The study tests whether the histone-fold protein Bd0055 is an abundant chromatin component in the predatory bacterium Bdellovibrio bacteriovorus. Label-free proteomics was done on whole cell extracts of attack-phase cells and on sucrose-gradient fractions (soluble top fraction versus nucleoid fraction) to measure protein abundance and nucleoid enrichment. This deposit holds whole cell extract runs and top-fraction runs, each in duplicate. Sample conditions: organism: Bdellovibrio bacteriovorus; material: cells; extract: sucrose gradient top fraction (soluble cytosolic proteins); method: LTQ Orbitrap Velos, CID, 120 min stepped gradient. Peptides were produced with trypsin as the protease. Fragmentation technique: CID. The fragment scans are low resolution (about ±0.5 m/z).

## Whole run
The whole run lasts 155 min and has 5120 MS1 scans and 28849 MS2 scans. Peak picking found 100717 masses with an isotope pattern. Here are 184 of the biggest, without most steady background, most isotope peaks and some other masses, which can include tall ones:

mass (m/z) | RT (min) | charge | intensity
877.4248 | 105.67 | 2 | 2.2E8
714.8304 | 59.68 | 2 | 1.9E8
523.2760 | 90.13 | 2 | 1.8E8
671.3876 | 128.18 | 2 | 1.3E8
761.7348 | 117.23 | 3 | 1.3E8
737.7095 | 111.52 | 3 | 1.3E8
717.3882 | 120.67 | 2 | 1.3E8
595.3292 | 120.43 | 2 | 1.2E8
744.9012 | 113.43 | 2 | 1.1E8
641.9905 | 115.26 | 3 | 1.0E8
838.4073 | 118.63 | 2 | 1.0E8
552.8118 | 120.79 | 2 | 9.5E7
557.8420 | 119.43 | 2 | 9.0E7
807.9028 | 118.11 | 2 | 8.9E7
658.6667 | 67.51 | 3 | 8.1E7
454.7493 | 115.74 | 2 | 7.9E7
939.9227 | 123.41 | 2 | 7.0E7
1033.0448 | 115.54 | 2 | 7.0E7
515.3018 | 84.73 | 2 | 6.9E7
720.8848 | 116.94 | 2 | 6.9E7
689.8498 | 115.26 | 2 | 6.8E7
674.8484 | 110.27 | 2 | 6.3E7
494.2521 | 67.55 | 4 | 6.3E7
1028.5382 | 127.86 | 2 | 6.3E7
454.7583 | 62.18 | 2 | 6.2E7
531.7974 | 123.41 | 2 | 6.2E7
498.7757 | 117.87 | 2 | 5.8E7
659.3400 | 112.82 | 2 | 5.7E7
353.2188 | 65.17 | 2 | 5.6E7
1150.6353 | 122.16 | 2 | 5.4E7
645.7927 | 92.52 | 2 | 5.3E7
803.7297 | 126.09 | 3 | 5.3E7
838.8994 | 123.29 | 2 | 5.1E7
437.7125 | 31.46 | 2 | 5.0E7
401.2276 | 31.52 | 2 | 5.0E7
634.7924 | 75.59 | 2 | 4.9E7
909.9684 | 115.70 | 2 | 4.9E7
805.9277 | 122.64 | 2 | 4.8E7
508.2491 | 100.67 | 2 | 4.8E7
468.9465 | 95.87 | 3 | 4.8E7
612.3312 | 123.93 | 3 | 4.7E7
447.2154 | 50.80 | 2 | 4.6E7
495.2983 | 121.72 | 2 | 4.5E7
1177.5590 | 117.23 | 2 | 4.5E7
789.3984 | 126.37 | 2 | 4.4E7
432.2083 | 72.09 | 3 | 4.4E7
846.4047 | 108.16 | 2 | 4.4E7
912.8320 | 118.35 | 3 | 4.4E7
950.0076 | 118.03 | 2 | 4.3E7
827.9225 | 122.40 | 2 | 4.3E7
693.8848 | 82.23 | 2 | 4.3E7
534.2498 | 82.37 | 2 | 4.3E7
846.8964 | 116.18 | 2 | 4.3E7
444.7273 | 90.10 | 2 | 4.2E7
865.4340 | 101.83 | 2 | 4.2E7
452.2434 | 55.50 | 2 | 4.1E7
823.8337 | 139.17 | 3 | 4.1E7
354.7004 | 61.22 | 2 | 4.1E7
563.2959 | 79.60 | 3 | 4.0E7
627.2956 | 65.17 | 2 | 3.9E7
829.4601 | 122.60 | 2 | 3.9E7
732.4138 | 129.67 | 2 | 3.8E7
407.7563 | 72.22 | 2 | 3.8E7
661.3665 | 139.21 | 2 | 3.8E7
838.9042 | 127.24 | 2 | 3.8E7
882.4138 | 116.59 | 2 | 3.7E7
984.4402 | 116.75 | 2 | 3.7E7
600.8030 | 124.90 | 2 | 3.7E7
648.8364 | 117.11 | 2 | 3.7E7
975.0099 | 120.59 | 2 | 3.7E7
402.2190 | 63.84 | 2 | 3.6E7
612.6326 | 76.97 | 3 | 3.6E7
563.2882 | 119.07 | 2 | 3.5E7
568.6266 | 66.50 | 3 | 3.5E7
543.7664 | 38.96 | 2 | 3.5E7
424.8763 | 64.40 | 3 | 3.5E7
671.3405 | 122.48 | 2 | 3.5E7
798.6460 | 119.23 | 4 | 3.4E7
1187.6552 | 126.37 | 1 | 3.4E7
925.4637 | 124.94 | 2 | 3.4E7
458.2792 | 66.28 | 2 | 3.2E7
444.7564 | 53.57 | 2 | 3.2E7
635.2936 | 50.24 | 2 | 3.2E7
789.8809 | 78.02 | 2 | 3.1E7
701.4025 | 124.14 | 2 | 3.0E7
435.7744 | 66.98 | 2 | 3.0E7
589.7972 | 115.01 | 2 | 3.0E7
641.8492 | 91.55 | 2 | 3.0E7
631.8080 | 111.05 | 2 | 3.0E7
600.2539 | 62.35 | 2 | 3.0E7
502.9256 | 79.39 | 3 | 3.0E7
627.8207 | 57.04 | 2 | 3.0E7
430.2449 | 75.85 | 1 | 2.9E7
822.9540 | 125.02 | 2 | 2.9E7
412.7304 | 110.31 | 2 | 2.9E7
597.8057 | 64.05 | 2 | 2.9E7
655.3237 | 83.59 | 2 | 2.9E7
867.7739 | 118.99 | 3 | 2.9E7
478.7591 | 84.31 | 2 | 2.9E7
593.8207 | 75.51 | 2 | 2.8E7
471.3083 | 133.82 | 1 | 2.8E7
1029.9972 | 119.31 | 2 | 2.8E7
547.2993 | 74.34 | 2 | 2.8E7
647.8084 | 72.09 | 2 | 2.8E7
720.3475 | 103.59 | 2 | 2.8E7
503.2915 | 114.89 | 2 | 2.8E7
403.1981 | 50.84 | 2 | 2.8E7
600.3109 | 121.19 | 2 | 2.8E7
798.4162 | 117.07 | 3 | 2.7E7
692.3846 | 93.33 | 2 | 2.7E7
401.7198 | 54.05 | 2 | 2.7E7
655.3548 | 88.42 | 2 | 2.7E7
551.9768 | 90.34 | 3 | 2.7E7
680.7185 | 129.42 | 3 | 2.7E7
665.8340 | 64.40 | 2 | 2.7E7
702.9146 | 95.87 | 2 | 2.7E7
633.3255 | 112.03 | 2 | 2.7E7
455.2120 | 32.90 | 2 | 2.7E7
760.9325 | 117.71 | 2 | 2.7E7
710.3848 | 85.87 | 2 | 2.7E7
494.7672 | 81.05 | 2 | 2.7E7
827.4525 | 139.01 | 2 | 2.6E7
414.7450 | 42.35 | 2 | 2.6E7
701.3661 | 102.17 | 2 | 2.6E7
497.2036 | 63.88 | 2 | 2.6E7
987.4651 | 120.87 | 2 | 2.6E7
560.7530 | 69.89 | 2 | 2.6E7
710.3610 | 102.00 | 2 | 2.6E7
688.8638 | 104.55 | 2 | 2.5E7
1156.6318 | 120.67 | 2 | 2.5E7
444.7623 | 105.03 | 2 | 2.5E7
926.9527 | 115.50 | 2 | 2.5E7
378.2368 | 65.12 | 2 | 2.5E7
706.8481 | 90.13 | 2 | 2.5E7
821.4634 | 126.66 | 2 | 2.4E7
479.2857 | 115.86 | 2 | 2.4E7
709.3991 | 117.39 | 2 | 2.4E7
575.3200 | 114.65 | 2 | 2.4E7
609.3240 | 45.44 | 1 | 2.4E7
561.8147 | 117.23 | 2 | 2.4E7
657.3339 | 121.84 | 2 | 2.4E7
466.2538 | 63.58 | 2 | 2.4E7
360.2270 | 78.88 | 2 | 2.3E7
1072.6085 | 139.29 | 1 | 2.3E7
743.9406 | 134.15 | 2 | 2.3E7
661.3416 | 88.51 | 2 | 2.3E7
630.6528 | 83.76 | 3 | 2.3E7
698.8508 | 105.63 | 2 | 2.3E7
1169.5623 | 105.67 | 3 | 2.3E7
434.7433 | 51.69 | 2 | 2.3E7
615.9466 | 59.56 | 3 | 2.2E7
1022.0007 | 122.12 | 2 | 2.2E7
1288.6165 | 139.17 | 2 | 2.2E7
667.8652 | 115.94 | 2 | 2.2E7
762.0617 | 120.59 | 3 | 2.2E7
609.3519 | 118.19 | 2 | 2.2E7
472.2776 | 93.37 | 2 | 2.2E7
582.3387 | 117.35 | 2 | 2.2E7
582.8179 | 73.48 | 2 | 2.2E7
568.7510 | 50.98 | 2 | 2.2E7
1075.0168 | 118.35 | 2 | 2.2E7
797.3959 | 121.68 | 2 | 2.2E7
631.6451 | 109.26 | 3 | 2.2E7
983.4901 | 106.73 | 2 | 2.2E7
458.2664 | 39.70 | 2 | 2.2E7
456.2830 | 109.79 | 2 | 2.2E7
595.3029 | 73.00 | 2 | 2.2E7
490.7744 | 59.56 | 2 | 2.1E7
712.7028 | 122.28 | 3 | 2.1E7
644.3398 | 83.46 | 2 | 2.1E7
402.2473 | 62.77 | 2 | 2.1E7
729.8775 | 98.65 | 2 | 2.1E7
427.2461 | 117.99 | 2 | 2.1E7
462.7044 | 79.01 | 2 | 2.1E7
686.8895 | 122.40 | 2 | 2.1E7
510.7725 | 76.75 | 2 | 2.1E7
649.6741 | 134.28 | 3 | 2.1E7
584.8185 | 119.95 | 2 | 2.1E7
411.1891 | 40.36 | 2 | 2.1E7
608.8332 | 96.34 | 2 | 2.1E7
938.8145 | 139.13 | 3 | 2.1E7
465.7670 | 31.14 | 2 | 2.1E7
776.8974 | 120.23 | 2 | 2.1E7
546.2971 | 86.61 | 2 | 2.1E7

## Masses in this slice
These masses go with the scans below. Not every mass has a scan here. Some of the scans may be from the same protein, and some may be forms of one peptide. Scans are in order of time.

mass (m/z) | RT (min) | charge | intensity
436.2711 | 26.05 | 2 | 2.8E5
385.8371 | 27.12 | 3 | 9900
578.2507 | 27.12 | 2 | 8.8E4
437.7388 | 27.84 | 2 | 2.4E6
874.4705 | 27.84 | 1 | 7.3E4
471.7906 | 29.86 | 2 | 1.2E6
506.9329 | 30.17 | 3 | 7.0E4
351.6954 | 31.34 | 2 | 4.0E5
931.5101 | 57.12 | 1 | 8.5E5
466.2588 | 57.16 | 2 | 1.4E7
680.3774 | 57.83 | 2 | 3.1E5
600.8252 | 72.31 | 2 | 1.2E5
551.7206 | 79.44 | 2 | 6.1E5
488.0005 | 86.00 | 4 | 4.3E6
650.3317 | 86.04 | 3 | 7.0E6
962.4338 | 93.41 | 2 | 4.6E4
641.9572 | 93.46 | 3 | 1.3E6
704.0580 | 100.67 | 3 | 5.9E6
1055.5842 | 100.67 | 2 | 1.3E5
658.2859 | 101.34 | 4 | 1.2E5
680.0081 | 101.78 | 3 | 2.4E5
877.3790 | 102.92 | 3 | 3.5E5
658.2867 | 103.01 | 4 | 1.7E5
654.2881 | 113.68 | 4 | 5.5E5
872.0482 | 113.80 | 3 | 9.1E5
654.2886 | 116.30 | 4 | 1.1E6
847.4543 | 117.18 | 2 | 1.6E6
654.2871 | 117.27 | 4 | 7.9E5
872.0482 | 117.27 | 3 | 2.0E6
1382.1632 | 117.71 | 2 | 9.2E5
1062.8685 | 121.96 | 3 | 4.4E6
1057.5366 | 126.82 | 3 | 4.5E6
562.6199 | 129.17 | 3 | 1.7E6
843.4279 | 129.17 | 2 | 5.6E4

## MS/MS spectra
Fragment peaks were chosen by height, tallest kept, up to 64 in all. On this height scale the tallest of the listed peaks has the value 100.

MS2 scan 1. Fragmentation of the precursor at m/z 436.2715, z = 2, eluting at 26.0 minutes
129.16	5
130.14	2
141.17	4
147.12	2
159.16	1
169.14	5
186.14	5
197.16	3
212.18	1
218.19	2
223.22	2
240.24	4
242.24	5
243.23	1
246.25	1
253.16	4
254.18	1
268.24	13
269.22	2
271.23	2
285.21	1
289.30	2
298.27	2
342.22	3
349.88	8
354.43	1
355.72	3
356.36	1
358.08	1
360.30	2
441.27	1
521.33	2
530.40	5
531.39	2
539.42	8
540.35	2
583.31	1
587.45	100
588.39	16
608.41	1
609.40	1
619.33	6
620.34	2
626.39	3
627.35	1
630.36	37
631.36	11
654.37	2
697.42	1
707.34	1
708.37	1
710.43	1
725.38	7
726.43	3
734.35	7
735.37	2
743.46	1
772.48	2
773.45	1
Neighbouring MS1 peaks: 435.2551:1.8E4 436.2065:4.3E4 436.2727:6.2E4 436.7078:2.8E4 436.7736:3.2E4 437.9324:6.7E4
Shortlist:
- VK[Carbamidomethyl]GLGAAAK: likely, 70%
Fragment ions: [(147.12, "y1"), (530.40, "y6"), (587.45, "y7"), (342.22, "b3"), (654.37, "b7"), (725.38, "b8"), (129.16, "y1-H2O"), (268.24, "b2-NH3"), (626.39, "a7"), (531.39, "y6 isotope"), (588.39, "y7 isotope"), (726.43, "b8 isotope")]

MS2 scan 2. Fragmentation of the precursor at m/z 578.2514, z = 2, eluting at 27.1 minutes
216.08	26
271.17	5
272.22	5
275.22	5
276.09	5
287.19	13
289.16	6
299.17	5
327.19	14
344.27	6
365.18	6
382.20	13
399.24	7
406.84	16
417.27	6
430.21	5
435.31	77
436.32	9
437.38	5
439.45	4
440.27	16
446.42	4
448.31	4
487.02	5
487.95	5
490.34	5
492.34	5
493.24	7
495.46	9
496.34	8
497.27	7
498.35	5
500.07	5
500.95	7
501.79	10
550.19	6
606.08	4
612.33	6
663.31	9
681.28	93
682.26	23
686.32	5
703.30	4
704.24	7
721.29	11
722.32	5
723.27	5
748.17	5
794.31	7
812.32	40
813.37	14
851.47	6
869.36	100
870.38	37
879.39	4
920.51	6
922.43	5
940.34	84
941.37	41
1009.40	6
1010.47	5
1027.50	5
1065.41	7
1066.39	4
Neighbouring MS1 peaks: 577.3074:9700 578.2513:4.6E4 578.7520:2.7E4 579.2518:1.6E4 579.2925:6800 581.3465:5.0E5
Shortlist:
- TNAGMMDC[Carbamidomethyl]KK: confident, 99%
Fragment ions: [(275.22, "y2"), (550.19, "y4"), (681.28, "y5"), (812.32, "y6"), (406.84, "y6^2+"), (869.36, "y7"), (940.34, "y8"), (216.08, "b2"), (287.19, "b3"), (344.27, "b4"), (721.29, "b7"), (1009.40, "b9"), (417.27, "y3-H2O"), (663.31, "y5-H2O"), (794.31, "y6-H2O"), (922.43, "y8-H2O"), (327.19, "b4-NH3"), (703.30, "b7-H2O"), (704.24, "b7-NH3"), (435.31, "y3 or y7^2+"), (682.26, "y5 isotope"), (722.32, "b7 isotope"), (813.37, "y6 isotope"), (870.38, "y7 isotope"), (941.37, "y8 isotope")]

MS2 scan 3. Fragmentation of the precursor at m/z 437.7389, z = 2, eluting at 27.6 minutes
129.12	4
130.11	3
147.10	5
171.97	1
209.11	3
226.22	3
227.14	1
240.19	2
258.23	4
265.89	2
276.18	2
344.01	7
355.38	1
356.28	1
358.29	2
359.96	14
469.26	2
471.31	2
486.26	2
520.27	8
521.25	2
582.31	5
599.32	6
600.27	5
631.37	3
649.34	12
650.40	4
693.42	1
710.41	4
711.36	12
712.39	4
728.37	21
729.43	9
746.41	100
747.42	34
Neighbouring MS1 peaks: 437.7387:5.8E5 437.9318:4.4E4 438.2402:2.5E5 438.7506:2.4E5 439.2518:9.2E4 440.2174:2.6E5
Shortlist:
- KPEMIEK: confident, 99%
Fragment ions: [(147.10, "y1"), (276.18, "y2"), (520.27, "y4"), (649.34, "y5"), (746.41, "y6"), (226.22, "b2"), (486.26, "b4"), (599.32, "b5"), (728.37, "b6"), (129.12, "y1-H2O"), (258.23, "y2-H2O"), (631.37, "y5-H2O"), (209.11, "b2-NH3"), (469.26, "b4-NH3"), (582.31, "b5-NH3"), (710.41, "b6-H2O"), (711.36, "b6-NH3"), (521.25, "y4 isotope"), (650.40, "y5 isotope"), (712.39, "b6-NH3 isotope"), (729.43, "b6 isotope"), (747.42, "y6 isotope")]

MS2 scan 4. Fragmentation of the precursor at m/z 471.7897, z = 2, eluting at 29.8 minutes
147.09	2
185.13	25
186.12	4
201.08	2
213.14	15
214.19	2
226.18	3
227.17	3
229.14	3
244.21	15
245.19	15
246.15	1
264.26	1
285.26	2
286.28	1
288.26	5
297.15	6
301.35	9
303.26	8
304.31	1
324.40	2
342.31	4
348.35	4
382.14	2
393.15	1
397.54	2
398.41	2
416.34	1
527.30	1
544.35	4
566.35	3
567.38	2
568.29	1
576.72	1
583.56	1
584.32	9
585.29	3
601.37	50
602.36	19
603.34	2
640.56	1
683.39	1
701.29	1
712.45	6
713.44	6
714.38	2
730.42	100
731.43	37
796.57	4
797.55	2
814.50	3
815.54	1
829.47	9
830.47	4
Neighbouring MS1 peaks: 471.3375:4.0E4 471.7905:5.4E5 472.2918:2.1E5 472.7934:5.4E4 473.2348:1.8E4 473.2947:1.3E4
Shortlist:
- IVEGQIRK: confident, 99%
Fragment ions: [(147.09, "y1"), (303.26, "y2"), (544.35, "y4"), (601.37, "y5"), (301.35, "y5^2+"), (730.42, "y6"), (829.47, "y7"), (213.14, "b2"), (342.31, "b3"), (796.57, "b7"), (584.32, "y5-NH3"), (712.45, "y6-H2O"), (185.13, "a2"), (585.29, "y5-NH3 isotope"), (602.36, "y5 isotope"), (731.43, "y6 isotope"), (797.55, "b7 isotope"), (830.47, "y7 isotope")]

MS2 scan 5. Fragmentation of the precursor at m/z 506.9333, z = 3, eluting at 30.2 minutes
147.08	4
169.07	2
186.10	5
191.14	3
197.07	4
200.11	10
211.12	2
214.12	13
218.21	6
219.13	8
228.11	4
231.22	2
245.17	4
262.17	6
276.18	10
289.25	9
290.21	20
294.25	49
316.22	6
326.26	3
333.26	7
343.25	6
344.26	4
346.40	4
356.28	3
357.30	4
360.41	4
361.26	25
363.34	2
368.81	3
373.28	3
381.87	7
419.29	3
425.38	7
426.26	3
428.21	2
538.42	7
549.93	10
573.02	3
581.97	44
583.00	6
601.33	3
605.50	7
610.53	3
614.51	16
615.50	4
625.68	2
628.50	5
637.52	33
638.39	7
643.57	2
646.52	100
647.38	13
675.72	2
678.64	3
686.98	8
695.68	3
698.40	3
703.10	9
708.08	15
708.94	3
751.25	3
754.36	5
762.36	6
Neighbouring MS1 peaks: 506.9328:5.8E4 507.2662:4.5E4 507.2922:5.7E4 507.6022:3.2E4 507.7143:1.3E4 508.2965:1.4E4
Shortlist:
- NLESGKKPEM[Oxidation]IEK: confident, 99%
Fragment ions: [(147.08, "y1"), (276.18, "y2"), (762.36, "y6"), (581.97, "y10^2+"), (646.52, "y11^2+"), (703.10, "y12^2+"), (228.11, "b2"), (357.30, "b3"), (637.52, "y11-H2O^2+"), (200.11, "a2")]

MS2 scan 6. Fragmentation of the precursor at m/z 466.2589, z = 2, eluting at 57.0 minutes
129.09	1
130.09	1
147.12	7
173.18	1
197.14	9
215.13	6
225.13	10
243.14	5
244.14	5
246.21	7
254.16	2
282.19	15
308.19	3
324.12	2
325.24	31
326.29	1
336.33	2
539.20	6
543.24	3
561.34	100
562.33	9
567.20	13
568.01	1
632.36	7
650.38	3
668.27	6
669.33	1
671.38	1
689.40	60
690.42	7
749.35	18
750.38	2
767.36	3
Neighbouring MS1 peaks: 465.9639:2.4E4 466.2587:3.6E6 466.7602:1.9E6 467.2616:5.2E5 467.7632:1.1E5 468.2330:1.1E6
Shortlist:
- EIGADVTVK: confident, 99%
Fragment ions: [(147.12, "y1"), (246.21, "y2"), (561.34, "y5"), (632.36, "y6"), (689.40, "y7"), (243.14, "b2"), (129.09, "y1-H2O"), (543.24, "y5-H2O"), (671.38, "y7-H2O"), (225.13, "b2-H2O"), (282.19, "b3-H2O"), (567.20, "b6-H2O"), (668.27, "b7-H2O"), (767.36, "b8-H2O"), (215.13, "a2"), (562.33, "y5 isotope"), (568.01, "b6-H2O isotope"), (690.42, "y7 isotope")]

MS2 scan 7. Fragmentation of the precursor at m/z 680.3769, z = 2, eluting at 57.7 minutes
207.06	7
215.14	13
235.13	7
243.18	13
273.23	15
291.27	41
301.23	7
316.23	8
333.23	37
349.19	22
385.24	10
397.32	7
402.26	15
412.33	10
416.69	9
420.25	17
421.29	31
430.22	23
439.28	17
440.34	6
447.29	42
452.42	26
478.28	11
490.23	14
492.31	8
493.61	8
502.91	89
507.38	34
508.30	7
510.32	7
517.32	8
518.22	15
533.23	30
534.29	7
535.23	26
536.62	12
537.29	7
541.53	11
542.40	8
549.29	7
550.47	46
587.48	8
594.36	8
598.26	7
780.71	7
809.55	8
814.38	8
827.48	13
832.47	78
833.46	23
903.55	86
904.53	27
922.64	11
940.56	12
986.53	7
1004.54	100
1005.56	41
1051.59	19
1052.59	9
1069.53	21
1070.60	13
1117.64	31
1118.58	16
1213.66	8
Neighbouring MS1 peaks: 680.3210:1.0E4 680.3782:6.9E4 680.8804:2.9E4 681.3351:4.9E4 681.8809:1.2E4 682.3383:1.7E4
Shortlist:
- EILTAK[Carbamidomethyl]NLESGK: likely, 75%
Fragment ions: [(291.27, "y3"), (420.25, "y4"), (533.23, "y5"), (832.47, "y7"), (416.69, "y7^2+"), (903.55, "y8"), (452.42, "y8^2+"), (1004.54, "y9"), (502.91, "y9^2+"), (1117.64, "y10"), (243.18, "b2"), (827.48, "b7"), (940.56, "b8"), (1069.53, "b9"), (273.23, "y3-H2O"), (402.26, "y4-H2O"), (814.38, "y7-H2O"), (986.53, "y9-H2O"), (550.47, "y10-H2O^2+"), (439.28, "b4-H2O"), (510.32, "b5-H2O"), (809.55, "b7-H2O"), (922.64, "b8-H2O"), (1051.59, "b9-H2O"), (215.14, "a2"), (440.34, "b4-H2O isotope"), (534.29, "y5 isotope"), (833.46, "y7 isotope"), (904.53, "y8 isotope"), (1005.56, "y9 isotope"), (1070.60, "b9 isotope"), (1118.58, "y10 isotope")]

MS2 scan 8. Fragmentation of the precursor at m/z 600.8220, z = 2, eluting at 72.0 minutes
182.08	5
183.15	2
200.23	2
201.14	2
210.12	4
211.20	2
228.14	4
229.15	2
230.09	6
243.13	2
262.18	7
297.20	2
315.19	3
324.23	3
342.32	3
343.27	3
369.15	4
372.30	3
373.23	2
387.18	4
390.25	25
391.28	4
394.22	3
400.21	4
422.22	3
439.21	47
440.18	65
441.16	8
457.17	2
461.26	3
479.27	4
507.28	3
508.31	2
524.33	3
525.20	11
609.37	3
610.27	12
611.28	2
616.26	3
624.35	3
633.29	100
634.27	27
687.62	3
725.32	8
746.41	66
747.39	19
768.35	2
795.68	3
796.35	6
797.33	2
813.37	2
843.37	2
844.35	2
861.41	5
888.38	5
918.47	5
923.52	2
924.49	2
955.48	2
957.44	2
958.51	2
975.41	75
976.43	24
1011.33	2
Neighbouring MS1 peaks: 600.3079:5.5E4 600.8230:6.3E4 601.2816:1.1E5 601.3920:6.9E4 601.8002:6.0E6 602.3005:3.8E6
Shortlist: unassigned

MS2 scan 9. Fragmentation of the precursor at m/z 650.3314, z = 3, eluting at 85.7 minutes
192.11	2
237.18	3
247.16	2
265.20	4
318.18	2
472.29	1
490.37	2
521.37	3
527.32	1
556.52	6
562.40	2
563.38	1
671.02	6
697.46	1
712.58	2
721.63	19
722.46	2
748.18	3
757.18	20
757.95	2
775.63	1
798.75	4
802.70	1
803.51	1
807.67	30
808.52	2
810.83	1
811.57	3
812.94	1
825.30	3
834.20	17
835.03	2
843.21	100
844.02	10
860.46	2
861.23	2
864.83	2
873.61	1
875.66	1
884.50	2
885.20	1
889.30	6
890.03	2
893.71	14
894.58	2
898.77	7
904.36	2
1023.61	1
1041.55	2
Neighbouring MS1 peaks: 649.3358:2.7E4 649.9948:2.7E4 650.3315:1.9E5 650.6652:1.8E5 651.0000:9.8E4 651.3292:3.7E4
Shortlist:
- YTATATSLVHTYLHGEGK: confident, 99%
Fragment ions: [(521.37, "y9^2+"), (671.02, "y12^2+"), (721.63, "y13^2+"), (757.18, "y14^2+"), (807.67, "y15^2+"), (843.21, "y16^2+"), (893.71, "y17^2+"), (265.20, "b2"), (834.20, "y16-H2O^2+"), (884.50, "y17-H2O^2+"), (247.16, "b2-H2O"), (318.18, "b3-H2O"), (237.18, "a2")]

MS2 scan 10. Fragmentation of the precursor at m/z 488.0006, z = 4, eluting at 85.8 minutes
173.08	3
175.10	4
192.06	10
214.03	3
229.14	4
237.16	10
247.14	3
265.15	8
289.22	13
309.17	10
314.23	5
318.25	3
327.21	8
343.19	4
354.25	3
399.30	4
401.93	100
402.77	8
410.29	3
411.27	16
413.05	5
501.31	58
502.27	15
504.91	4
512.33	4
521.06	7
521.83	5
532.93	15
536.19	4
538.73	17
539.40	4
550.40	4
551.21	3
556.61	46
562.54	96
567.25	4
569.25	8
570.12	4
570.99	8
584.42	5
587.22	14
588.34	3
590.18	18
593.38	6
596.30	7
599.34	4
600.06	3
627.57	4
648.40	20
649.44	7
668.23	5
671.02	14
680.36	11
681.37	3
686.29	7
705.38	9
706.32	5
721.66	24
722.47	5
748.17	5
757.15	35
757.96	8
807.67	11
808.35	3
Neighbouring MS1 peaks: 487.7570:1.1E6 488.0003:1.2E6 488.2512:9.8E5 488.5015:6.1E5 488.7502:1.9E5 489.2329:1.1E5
The same neutral mass as scan 9, at another charge and at about the same time. The peaks in common include scan 9's b2, y12^2+, y13^2+, y14^2+ and y15^2+.
Shortlist:
- YTATATSLVHTYLHGEGK: confident, 99%
Fragment ions: [(570.99, "y10^2+"), (627.57, "y11^2+"), (671.02, "y12^2+"), (721.66, "y13^2+"), (757.15, "y14^2+"), (807.67, "y15^2+"), (538.73, "y15^3+"), (562.54, "y16^3+"), (265.15, "b2"), (247.14, "b2-H2O"), (237.16, "a2")]

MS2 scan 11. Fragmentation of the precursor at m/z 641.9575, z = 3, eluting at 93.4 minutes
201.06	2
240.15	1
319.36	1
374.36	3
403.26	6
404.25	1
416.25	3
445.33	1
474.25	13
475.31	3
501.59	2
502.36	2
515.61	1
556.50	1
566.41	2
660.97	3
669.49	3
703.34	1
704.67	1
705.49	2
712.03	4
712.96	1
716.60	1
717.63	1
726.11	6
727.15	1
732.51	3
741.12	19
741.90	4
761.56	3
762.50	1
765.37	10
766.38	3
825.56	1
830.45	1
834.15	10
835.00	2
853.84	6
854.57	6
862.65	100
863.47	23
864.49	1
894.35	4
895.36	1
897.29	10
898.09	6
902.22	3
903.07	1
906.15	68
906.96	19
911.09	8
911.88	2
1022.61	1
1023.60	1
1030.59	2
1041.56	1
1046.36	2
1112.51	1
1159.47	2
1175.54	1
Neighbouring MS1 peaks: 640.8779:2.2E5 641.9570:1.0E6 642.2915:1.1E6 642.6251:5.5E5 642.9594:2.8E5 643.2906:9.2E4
Shortlist:
- ISGWC[Carbamidomethyl]AHAFEQYANNR: confident, 99%
Fragment ions: [(403.26, "y3"), (474.25, "y4"), (765.37, "y6"), (894.35, "y7"), (660.97, "y11^2+"), (741.12, "y12^2+"), (834.15, "y13^2+"), (862.65, "y14^2+"), (906.15, "y15^2+"), (726.11, "b12^2+"), (761.56, "b13^2+"), (416.25, "a4"), (897.29, "y15-H2O^2+ or y15-NH3^2+"), (404.25, "y3 isotope"), (475.31, "y4 isotope"), (766.38, "y6 isotope"), (895.36, "y7 isotope")]

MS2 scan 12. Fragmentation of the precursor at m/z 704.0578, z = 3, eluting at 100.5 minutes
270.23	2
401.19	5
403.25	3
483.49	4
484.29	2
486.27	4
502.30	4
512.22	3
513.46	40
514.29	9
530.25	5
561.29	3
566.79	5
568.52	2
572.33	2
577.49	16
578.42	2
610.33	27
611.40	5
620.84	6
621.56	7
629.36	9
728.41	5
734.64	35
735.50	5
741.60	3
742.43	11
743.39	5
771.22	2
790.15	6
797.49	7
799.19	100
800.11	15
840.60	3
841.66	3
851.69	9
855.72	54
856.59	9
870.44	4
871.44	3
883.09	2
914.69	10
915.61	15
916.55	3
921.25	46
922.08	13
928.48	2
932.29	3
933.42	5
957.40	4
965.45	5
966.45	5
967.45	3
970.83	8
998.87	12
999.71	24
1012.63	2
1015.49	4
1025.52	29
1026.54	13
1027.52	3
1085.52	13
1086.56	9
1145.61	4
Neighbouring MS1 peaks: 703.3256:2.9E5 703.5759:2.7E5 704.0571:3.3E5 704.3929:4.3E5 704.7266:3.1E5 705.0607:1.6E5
Shortlist:
- IGVMIEVGASKPEAVSNPALK: confident, 99%
Fragment ions: [(629.36, "y6"), (728.41, "y7"), (928.48, "y9"), (1025.52, "y10"), (513.46, "y10^2+"), (577.49, "y11^2+"), (620.84, "y12^2+"), (734.64, "y15^2+"), (799.19, "y16^2+"), (855.72, "y17^2+"), (921.25, "y18^2+"), (970.83, "y19^2+"), (998.87, "y20^2+"), (270.23, "b3"), (401.19, "b4"), (742.43, "b7"), (870.44, "b9"), (957.40, "b10"), (1085.52, "b11"), (741.60, "b15^2+"), (486.27, "a5"), (743.39, "b7 isotope"), (871.44, "b9 isotope"), (1026.54, "y10 isotope"), (1086.56, "b11 isotope")]

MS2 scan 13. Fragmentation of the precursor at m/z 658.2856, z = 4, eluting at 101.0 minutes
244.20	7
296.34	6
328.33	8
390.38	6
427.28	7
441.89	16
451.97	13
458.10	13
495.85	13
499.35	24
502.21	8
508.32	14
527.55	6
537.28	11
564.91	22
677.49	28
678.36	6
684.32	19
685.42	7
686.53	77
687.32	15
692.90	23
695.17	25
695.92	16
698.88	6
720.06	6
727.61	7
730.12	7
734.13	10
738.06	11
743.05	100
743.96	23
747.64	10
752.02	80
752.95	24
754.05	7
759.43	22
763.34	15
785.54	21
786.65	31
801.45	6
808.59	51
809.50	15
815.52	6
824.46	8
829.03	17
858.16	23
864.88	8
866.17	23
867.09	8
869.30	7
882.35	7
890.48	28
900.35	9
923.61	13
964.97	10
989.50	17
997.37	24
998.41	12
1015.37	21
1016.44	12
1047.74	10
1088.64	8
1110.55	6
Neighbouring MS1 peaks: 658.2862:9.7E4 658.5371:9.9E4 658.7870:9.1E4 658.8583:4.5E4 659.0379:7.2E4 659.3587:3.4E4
Shortlist:
- DAGIHHMYEM[Oxidation]STLIDDTM[Oxidation]FNEK: likely, 75%
- DAGIHHM[Oxidation]YEMSTLIDDTM[Oxidation]FNEK: unlikely, 20%
Fragment ions under the best match: [(390.38, "y3"), (537.28, "y4"), (684.32, "y5"), (785.54, "y6"), (900.35, "y7"), (1015.37, "y8"), (508.32, "y8^2+"), (564.91, "y9^2+"), (815.52, "y20^3+"), (244.20, "b3"), (695.17, "b12^2+"), (752.02, "b13^2+"), (808.59, "b14^2+"), (866.17, "b15^2+"), (923.61, "b16^2+"), (1047.74, "b18^2+"), (829.03, "b21^3+"), (882.35, "y7-H2O"), (997.37, "y8-H2O"), (1110.55, "y9-H2O"), (686.53, "b12-H2O^2+"), (743.05, "b13-H2O^2+"), (964.97, "b17-H2O^2+"), (685.42, "y5 isotope"), (998.41, "y8-H2O isotope"), (1016.44, "y8 isotope")]

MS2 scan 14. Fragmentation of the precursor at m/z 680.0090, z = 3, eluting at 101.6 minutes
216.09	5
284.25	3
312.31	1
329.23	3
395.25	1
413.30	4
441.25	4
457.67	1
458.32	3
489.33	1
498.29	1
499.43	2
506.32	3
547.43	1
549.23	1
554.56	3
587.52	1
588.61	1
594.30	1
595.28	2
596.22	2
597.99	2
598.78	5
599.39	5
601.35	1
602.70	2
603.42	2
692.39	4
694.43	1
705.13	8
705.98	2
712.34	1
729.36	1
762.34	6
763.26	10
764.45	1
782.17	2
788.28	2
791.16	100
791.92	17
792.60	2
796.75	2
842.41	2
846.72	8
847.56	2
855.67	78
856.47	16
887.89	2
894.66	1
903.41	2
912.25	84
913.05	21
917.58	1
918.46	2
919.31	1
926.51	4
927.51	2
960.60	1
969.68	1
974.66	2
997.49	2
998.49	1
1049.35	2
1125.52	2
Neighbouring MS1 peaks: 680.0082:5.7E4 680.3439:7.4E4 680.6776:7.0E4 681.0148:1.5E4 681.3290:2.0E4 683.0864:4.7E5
Shortlist:
- TNLEGDVLAQAYAADSSK[Carbamidomethyl]K: likely, 65%
- TNLEGDVLAQAYAADSSKK[Carbamidomethyl]: unlikely, 10%
Fragment ions under the best match: [(506.32, "y4"), (692.39, "y6"), (763.26, "y7"), (926.51, "y8"), (997.49, "y9"), (598.78, "y11^2+"), (705.13, "y13^2+"), (762.34, "y14^2+"), (791.16, "y15^2+"), (855.67, "y16^2+"), (912.25, "y17^2+"), (216.09, "b2"), (329.23, "b3"), (458.32, "b4"), (441.25, "b4-NH3"), (764.45, "y7 isotope"), (927.51, "y8 isotope"), (998.49, "y9 isotope")]

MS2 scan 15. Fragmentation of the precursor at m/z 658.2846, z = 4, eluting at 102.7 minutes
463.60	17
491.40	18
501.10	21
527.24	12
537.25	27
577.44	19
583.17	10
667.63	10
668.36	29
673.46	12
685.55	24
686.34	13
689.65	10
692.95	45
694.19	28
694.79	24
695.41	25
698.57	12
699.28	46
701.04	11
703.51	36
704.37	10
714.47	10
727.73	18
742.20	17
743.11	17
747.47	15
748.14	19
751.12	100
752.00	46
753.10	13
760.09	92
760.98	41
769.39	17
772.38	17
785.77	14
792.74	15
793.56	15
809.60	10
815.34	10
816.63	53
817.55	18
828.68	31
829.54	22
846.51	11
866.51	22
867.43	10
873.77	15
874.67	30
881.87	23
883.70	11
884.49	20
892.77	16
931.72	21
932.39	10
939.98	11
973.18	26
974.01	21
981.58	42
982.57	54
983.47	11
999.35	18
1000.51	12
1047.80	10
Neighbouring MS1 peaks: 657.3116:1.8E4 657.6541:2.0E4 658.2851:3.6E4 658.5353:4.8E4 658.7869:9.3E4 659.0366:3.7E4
Shortlist:
- DAGIHHM[Oxidation]YEM[Oxidation]STLIDDTMFNEK: confident, 99%
Fragment ions: [(537.25, "y4"), (668.36, "y5"), (769.39, "y6"), (884.49, "y7"), (999.35, "y8"), (703.51, "b12^2+"), (760.09, "b13^2+"), (816.63, "b14^2+"), (931.72, "b16^2+"), (828.68, "b21^3+")]

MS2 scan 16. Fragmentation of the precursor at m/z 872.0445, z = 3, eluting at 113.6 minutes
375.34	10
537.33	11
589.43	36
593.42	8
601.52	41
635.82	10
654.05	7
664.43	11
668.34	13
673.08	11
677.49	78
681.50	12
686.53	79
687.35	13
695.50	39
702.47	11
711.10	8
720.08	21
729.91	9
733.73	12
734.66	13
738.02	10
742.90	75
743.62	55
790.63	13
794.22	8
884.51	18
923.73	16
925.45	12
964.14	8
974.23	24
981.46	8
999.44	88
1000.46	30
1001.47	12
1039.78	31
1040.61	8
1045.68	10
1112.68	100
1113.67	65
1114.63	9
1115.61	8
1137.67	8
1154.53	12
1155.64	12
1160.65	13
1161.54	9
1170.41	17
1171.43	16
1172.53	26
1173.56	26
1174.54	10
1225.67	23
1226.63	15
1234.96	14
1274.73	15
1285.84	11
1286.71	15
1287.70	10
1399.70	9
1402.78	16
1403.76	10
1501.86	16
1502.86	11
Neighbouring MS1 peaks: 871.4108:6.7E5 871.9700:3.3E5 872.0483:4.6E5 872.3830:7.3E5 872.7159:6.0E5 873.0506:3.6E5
Compared with scan 15, the neutral mass is about 16.00 Da lighter. The peaks in common include that scan's y4, y5, y7 and y8. Shifted by that mass, divided by the ion's charge: that scan's b12^2+ to 695.50, b16^2+ to 923.73.
Shortlist:
- DAGIHHMYEM[Oxidation]STLIDDTMFNEK: likely, 70%
- DAGIHHM[Oxidation]YEMSTLIDDTMFNEK: unlikely, 25%
Fragment ions under the best match: [(537.33, "y4"), (668.34, "y5"), (884.51, "y7"), (999.44, "y8"), (1112.68, "y9"), (1225.67, "y10"), (925.45, "b8"), (601.52, "b10^2+"), (695.50, "b12^2+"), (923.73, "b16^2+"), (974.23, "b17^2+"), (1039.78, "b18^2+"), (1170.41, "b20^2+"), (1234.96, "b21^2+"), (981.46, "y8-H2O"), (635.82, "b11-H2O^2+"), (686.53, "b12-H2O^2+"), (1173.56, "a10"), (1000.46, "y8 isotope"), (1113.67, "y9 isotope"), (1226.63, "y10 isotope")]

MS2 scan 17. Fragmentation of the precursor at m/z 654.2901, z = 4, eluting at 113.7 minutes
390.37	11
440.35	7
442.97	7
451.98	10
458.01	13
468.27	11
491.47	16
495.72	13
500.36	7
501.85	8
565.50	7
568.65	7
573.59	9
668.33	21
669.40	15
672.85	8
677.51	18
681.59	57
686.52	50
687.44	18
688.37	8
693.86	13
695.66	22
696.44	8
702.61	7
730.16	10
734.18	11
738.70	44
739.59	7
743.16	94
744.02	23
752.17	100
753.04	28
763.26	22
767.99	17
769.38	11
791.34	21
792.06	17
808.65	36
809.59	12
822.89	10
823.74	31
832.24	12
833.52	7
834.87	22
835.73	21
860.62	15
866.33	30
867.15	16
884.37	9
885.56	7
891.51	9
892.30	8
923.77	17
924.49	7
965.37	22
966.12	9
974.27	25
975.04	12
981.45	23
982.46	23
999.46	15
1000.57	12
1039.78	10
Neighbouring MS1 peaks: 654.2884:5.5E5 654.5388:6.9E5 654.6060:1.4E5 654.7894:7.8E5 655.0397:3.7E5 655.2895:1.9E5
Relative to scan 15, this peptide measures about 15.98 Da lighter. Shared peaks include scan 15's y5, y6, y7 and y8. Moved by the same mass, divided by the ion's charge: scan 15's b12^2+ to 695.66, b13^2+ to 752.17, b14^2+ to 808.65, b16^2+ to 923.77, b21^3+ to 823.74.
Shortlist:
- DAGIHHMYEM[Oxidation]STLIDDTMFNEK: possible, 55%
- DAGIHHM[Oxidation]YEMSTLIDDTMFNEK: possible, 45%
Fragment ions under the best match: [(390.37, "y3"), (668.33, "y5"), (769.38, "y6"), (884.37, "y7"), (442.97, "y7^2+"), (999.46, "y8"), (500.36, "y8^2+"), (695.66, "b12^2+"), (752.17, "b13^2+"), (501.85, "b13^3+"), (808.65, "b14^2+"), (866.33, "b15^2+"), (923.77, "b16^2+"), (974.27, "b17^2+"), (1039.78, "b18^2+"), (823.74, "b21^3+"), (686.52, "b12-H2O^2+"), (743.16, "b13-H2O^2+"), (1000.57, "y8 isotope")]

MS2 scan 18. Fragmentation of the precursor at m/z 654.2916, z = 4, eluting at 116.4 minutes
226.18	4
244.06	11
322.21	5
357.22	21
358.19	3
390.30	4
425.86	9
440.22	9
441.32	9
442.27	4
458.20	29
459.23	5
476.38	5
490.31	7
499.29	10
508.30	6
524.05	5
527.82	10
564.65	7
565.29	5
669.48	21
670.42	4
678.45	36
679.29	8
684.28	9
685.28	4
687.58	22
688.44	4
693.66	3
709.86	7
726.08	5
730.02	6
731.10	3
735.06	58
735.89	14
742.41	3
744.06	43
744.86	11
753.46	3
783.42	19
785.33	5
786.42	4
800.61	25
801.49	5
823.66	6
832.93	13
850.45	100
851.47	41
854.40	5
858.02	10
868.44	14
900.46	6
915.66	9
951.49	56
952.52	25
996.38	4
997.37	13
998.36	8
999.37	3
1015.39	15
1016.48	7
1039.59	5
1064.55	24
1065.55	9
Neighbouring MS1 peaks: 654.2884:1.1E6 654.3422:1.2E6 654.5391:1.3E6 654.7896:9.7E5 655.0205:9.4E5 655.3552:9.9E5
Shortlist:
- DAGIHHMYEMSTLIDDTM[Oxidation]FNEK: confident, 99%
Fragment ions: [(390.30, "y3"), (684.28, "y5"), (785.33, "y6"), (900.46, "y7"), (1015.39, "y8"), (508.30, "y8^2+"), (244.06, "b3"), (357.22, "b4"), (527.82, "b9^2+"), (744.06, "b13^2+"), (800.61, "b14^2+"), (858.02, "b15^2+"), (915.66, "b16^2+"), (1039.59, "b18^2+"), (997.37, "y8-H2O"), (678.45, "b12-H2O^2+"), (735.06, "b13-H2O^2+"), (358.19, "b4 isotope"), (685.28, "y5 isotope"), (998.36, "y8-H2O isotope"), (1016.48, "y8 isotope")]

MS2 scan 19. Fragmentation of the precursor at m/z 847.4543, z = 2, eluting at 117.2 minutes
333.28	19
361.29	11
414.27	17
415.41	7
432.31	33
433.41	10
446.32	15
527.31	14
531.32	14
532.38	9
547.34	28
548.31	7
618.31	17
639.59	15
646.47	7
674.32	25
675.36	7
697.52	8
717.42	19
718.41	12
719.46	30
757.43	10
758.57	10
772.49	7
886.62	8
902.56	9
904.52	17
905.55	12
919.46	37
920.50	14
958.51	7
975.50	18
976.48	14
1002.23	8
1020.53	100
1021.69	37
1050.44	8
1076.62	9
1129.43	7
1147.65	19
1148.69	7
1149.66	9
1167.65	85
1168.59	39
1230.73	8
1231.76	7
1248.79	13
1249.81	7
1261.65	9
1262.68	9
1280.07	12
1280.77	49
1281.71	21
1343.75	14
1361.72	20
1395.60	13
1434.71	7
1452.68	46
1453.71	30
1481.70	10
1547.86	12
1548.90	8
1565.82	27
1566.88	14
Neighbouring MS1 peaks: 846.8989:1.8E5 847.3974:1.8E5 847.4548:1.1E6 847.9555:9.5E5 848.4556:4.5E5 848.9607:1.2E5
Shortlist:
- KLGDLFTEATATIGEK: confident, 99%
Fragment ions: [(333.28, "y3"), (446.32, "y4"), (547.34, "y5"), (618.31, "y6"), (719.46, "y7"), (919.46, "y9"), (1020.53, "y10"), (1167.65, "y11"), (1280.77, "y12"), (1395.60, "y13"), (1452.68, "y14"), (1565.82, "y15"), (414.27, "b4"), (527.31, "b5"), (674.32, "b6"), (904.52, "b8"), (975.50, "b9"), (1076.62, "b10"), (1147.65, "b11"), (1248.79, "b12"), (1361.72, "b13"), (1547.86, "b15"), (772.49, "y8-H2O"), (902.56, "y9-NH3"), (1149.66, "y11-H2O"), (1262.68, "y12-H2O"), (1434.71, "y14-H2O"), (757.43, "b7-H2O"), (886.62, "b8-H2O"), (958.51, "b9-NH3"), (1230.73, "b12-H2O"), (1343.75, "b13-H2O"), (646.47, "a6"), (548.31, "y5 isotope"), (675.36, "b6 isotope"), (905.55, "b8 isotope"), (920.50, "y9 isotope"), (976.48, "b9 isotope"), (1021.69, "y10 isotope"), (1148.69, "b11 isotope"), (1168.59, "y11 isotope"), (1249.81, "b12 isotope"), (1281.71, "y12 isotope"), (1453.71, "y14 isotope"), (1566.88, "y15 isotope")]

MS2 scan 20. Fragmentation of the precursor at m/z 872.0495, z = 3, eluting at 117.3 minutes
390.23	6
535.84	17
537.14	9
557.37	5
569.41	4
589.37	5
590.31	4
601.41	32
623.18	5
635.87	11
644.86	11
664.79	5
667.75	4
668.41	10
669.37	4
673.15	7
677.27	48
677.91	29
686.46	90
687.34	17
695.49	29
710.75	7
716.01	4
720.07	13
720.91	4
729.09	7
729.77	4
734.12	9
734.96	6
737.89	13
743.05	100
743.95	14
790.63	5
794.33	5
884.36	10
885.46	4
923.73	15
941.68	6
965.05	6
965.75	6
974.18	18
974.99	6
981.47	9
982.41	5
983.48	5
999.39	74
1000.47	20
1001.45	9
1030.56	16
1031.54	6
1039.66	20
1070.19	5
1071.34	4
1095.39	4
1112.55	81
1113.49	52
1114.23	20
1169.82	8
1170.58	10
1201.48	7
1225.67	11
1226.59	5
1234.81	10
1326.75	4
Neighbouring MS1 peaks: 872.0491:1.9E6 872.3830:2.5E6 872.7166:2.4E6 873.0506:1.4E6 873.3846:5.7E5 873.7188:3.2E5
Compared with scan 15, the neutral mass is about 15.98 Da lighter. Shared peaks include that scan's y4, y5, y7 and y8. Shifted by that mass, divided by the ion's charge: scan 15's b12^2+ to 695.49, b16^2+ to 923.73.
Shortlist:
- DAGIHHM[Oxidation]YEMSTLIDDTMFNEK: probable, 95%
Fragment ions: [(390.23, "y3"), (537.14, "y4"), (668.41, "y5"), (884.36, "y7"), (999.39, "y8"), (1112.55, "y9"), (1225.67, "y10"), (1326.75, "y11"), (535.84, "b9^2+"), (1201.48, "b10"), (601.41, "b10^2+"), (644.86, "b11^2+"), (695.49, "b12^2+"), (923.73, "b16^2+"), (974.18, "b17^2+"), (1039.66, "b18^2+"), (1234.81, "b21^2+"), (981.47, "y8-H2O"), (635.87, "b11-H2O^2+"), (686.46, "b12-H2O^2+"), (1030.56, "b18-H2O^2+"), (669.37, "y5 isotope"), (885.46, "y7 isotope"), (1000.47, "y8 isotope"), (1113.49, "y9 isotope"), (1226.59, "y10 isotope")]

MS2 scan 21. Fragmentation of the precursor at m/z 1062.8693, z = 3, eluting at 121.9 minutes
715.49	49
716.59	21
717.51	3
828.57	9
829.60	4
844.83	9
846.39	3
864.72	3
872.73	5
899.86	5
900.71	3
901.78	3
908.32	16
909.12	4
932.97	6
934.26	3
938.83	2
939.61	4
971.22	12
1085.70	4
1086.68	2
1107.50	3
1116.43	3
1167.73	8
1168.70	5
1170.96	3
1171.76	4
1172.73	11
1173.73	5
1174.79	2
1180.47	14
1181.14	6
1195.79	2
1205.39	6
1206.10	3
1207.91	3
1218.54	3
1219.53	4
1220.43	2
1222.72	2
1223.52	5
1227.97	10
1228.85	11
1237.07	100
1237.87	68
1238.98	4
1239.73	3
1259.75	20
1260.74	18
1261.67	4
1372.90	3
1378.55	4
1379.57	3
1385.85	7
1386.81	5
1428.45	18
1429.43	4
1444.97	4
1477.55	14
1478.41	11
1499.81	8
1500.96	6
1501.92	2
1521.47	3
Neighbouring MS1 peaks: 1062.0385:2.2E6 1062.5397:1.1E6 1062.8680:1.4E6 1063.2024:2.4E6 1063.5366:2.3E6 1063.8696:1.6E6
Shortlist:
- TFAQDVALHIAAM[Oxidation]NPM[Oxidation]AISSEQIPADVVSK: confident, 99%
Fragment ions: [(715.49, "y7"), (828.57, "y8"), (1085.70, "y10"), (1172.73, "y11"), (1259.75, "y12"), (1372.90, "y13"), (844.83, "y16^2+"), (1167.73, "b11"), (1385.85, "b13"), (1499.81, "b14"), (1180.47, "b22^2+"), (1237.07, "b23^2+"), (1477.55, "b28^2+"), (939.61, "y9-NH3"), (1227.97, "y23^2+ or b23-H2O^2+"), (716.59, "y7 isotope"), (829.60, "y8 isotope"), (1086.68, "y10 isotope"), (1168.70, "b11 isotope"), (1173.73, "y11 isotope"), (1260.74, "y12 isotope"), (1386.81, "b13 isotope"), (1500.96, "b14 isotope")]

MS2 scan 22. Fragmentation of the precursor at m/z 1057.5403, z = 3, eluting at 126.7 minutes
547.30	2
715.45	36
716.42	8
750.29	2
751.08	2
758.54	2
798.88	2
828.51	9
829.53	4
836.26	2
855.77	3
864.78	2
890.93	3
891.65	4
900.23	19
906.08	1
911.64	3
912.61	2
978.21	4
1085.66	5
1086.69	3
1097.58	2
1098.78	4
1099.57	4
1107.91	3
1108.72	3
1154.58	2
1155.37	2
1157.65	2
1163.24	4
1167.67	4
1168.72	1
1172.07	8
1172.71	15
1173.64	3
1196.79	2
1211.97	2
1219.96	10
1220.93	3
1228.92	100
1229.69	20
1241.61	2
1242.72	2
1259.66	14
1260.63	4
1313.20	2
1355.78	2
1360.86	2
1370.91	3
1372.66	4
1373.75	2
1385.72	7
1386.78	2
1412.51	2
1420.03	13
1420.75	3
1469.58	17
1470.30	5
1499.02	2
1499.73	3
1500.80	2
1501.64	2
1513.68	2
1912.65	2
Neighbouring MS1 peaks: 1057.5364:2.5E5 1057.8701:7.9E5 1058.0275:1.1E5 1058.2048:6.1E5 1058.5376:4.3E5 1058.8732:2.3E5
Compared with scan 21, this peptide measures about 15.99 Da lighter. The peaks in common include that scan's b13, b14, y7, y8, y10, y11, y12 and y13. Shifted by that mass, divided by the ion's charge: that scan's b22^2+ to 1172.07, b23^2+ to 1228.92, b28^2+ to 1469.58.
Shortlist:
- TFAQDVALHIAAM[Oxidation]NPMAISSEQIPADVVSK: confident, 99%
Fragment ions: [(547.30, "y5"), (715.45, "y7"), (828.51, "y8"), (1085.66, "y10"), (1172.71, "y11"), (1259.66, "y12"), (1372.66, "y13"), (1167.67, "b11"), (1385.72, "b13"), (1499.73, "b14"), (798.88, "b15^2+"), (900.23, "b17^2+"), (1172.07, "b22^2+"), (1228.92, "b23^2+"), (1420.03, "b27^2+"), (1469.58, "b28^2+"), (1241.61, "y12-H2O"), (890.93, "b17-H2O^2+"), (1219.96, "y23^2+ or b23-H2O^2+"), (716.42, "y7 isotope"), (1086.69, "y10 isotope"), (1168.72, "b11 isotope"), (1173.64, "y11 isotope"), (1242.72, "y12-H2O isotope"), (1260.63, "y12 isotope"), (1373.75, "y13 isotope"), (1386.78, "b13 isotope"), (1500.80, "b14 isotope")]

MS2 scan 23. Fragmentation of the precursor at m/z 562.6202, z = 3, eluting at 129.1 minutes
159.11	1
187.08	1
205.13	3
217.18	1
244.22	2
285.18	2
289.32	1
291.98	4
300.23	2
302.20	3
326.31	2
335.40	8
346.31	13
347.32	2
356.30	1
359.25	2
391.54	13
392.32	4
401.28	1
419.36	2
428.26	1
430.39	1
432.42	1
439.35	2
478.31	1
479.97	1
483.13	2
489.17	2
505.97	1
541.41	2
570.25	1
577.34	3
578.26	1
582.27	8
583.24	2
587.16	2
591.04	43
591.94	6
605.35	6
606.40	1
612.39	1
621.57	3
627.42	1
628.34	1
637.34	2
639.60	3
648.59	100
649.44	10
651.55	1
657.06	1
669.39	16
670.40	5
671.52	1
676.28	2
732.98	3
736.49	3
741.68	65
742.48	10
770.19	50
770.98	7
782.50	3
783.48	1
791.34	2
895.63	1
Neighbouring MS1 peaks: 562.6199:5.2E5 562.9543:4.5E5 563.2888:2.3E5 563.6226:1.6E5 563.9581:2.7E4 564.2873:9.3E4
Shortlist:
- FGWDVADLLSHVGGGR: confident, 99%
Fragment ions: [(346.31, "y4"), (669.39, "y7"), (335.40, "y7^2+"), (782.50, "y8"), (391.54, "y8^2+"), (591.04, "y12^2+"), (648.59, "y13^2+"), (741.68, "y14^2+"), (770.19, "y15^2+"), (205.13, "b2"), (605.35, "b5"), (676.28, "b6"), (621.57, "b11^2+"), (577.34, "a5"), (606.40, "b5 isotope"), (670.40, "y7 isotope"), (783.48, "y8 isotope")]

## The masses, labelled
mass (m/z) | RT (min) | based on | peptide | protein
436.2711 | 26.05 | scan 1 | VK[Carbamidomethyl]GLGAAAK (uncertain) | tsf, if the peptide is right
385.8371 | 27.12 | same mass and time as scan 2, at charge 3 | TNAGMMDC[Carbamidomethyl]KK | tsf
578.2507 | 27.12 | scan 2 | TNAGMMDC[Carbamidomethyl]KK | tsf
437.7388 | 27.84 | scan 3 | KPEMIEK | tsf (or a close relative)
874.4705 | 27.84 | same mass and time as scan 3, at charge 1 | KPEMIEK | tsf (or a close relative)
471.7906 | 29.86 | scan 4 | IVEGQIRK | tsf
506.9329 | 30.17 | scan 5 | NLESGKKPEM[Oxidation]IEK | tsf
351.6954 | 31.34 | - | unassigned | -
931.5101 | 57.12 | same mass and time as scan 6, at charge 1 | EIGADVTVK | tsf
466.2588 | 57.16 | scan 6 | EIGADVTVK | tsf
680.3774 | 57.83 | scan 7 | EILTAK[Carbamidomethyl]NLESGK (uncertain) | tsf, if the peptide is right
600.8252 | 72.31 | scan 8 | unassigned | -
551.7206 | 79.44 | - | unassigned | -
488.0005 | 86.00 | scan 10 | YTATATSLVHTYLHGEGK | tsf
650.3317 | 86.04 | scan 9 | YTATATSLVHTYLHGEGK | tsf
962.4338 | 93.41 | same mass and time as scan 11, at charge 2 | ISGWC[Carbamidomethyl]AHAFEQYANNR | citZ
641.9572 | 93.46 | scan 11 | ISGWC[Carbamidomethyl]AHAFEQYANNR | citZ
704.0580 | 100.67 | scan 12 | IGVMIEVGASKPEAVSNPALK | tsf
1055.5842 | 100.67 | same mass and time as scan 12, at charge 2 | IGVMIEVGASKPEAVSNPALK | tsf
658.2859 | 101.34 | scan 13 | DAGIHHMYEM[Oxidation]STLIDDTM[Oxidation]FNEK (site uncertain) | citZ
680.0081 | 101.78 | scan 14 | TNLEGDVLAQAYAADSSK[Carbamidomethyl]K (uncertain) | tsf, if the peptide is right
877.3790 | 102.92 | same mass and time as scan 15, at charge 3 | DAGIHHM[Oxidation]YEM[Oxidation]STLIDDTMFNEK | citZ
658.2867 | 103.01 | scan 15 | DAGIHHM[Oxidation]YEM[Oxidation]STLIDDTMFNEK | citZ
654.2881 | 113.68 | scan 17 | DAGIHHMYEM[Oxidation]STLIDDTMFNEK (site uncertain) | citZ
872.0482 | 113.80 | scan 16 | DAGIHHMYEM[Oxidation]STLIDDTMFNEK (site uncertain) | citZ
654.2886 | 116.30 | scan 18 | DAGIHHMYEMSTLIDDTM[Oxidation]FNEK | citZ
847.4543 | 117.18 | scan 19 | KLGDLFTEATATIGEK | tsf
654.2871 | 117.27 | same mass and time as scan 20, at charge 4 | DAGIHHM[Oxidation]YEMSTLIDDTMFNEK | citZ
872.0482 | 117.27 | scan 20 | DAGIHHM[Oxidation]YEMSTLIDDTMFNEK | citZ
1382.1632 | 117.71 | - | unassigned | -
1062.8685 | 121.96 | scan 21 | TFAQDVALHIAAM[Oxidation]NPM[Oxidation]AISSEQIPADVVSK | tsf
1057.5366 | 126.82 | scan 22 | TFAQDVALHIAAM[Oxidation]NPMAISSEQIPADVVSK | tsf
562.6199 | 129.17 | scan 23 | FGWDVADLLSHVGGGR | Uncharacterized protein (Q6MR28)
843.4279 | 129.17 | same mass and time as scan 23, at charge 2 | FGWDVADLLSHVGGGR | Uncharacterized protein (Q6MR28)

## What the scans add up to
- Scans 2, 3, 4, 5, 6, 9, 10, 12, 19, 21 and 22: 9 peptides of Elongation factor Ts (tsf, P61331). These scans cover residues 15-24, 120-135, 144-212, 221-241 and 271-279 of its 308 residues. 1 of the peptides could also come from a close relative. Scans 1, 7 and 14 may belong here too.
- Scans 11, 13, 15, 16, 17, 18 and 20: 2 peptides of Citrate synthase (citZ, Q6MQB4). These scans cover residues 288-309 and 342-357 of its 379 residues.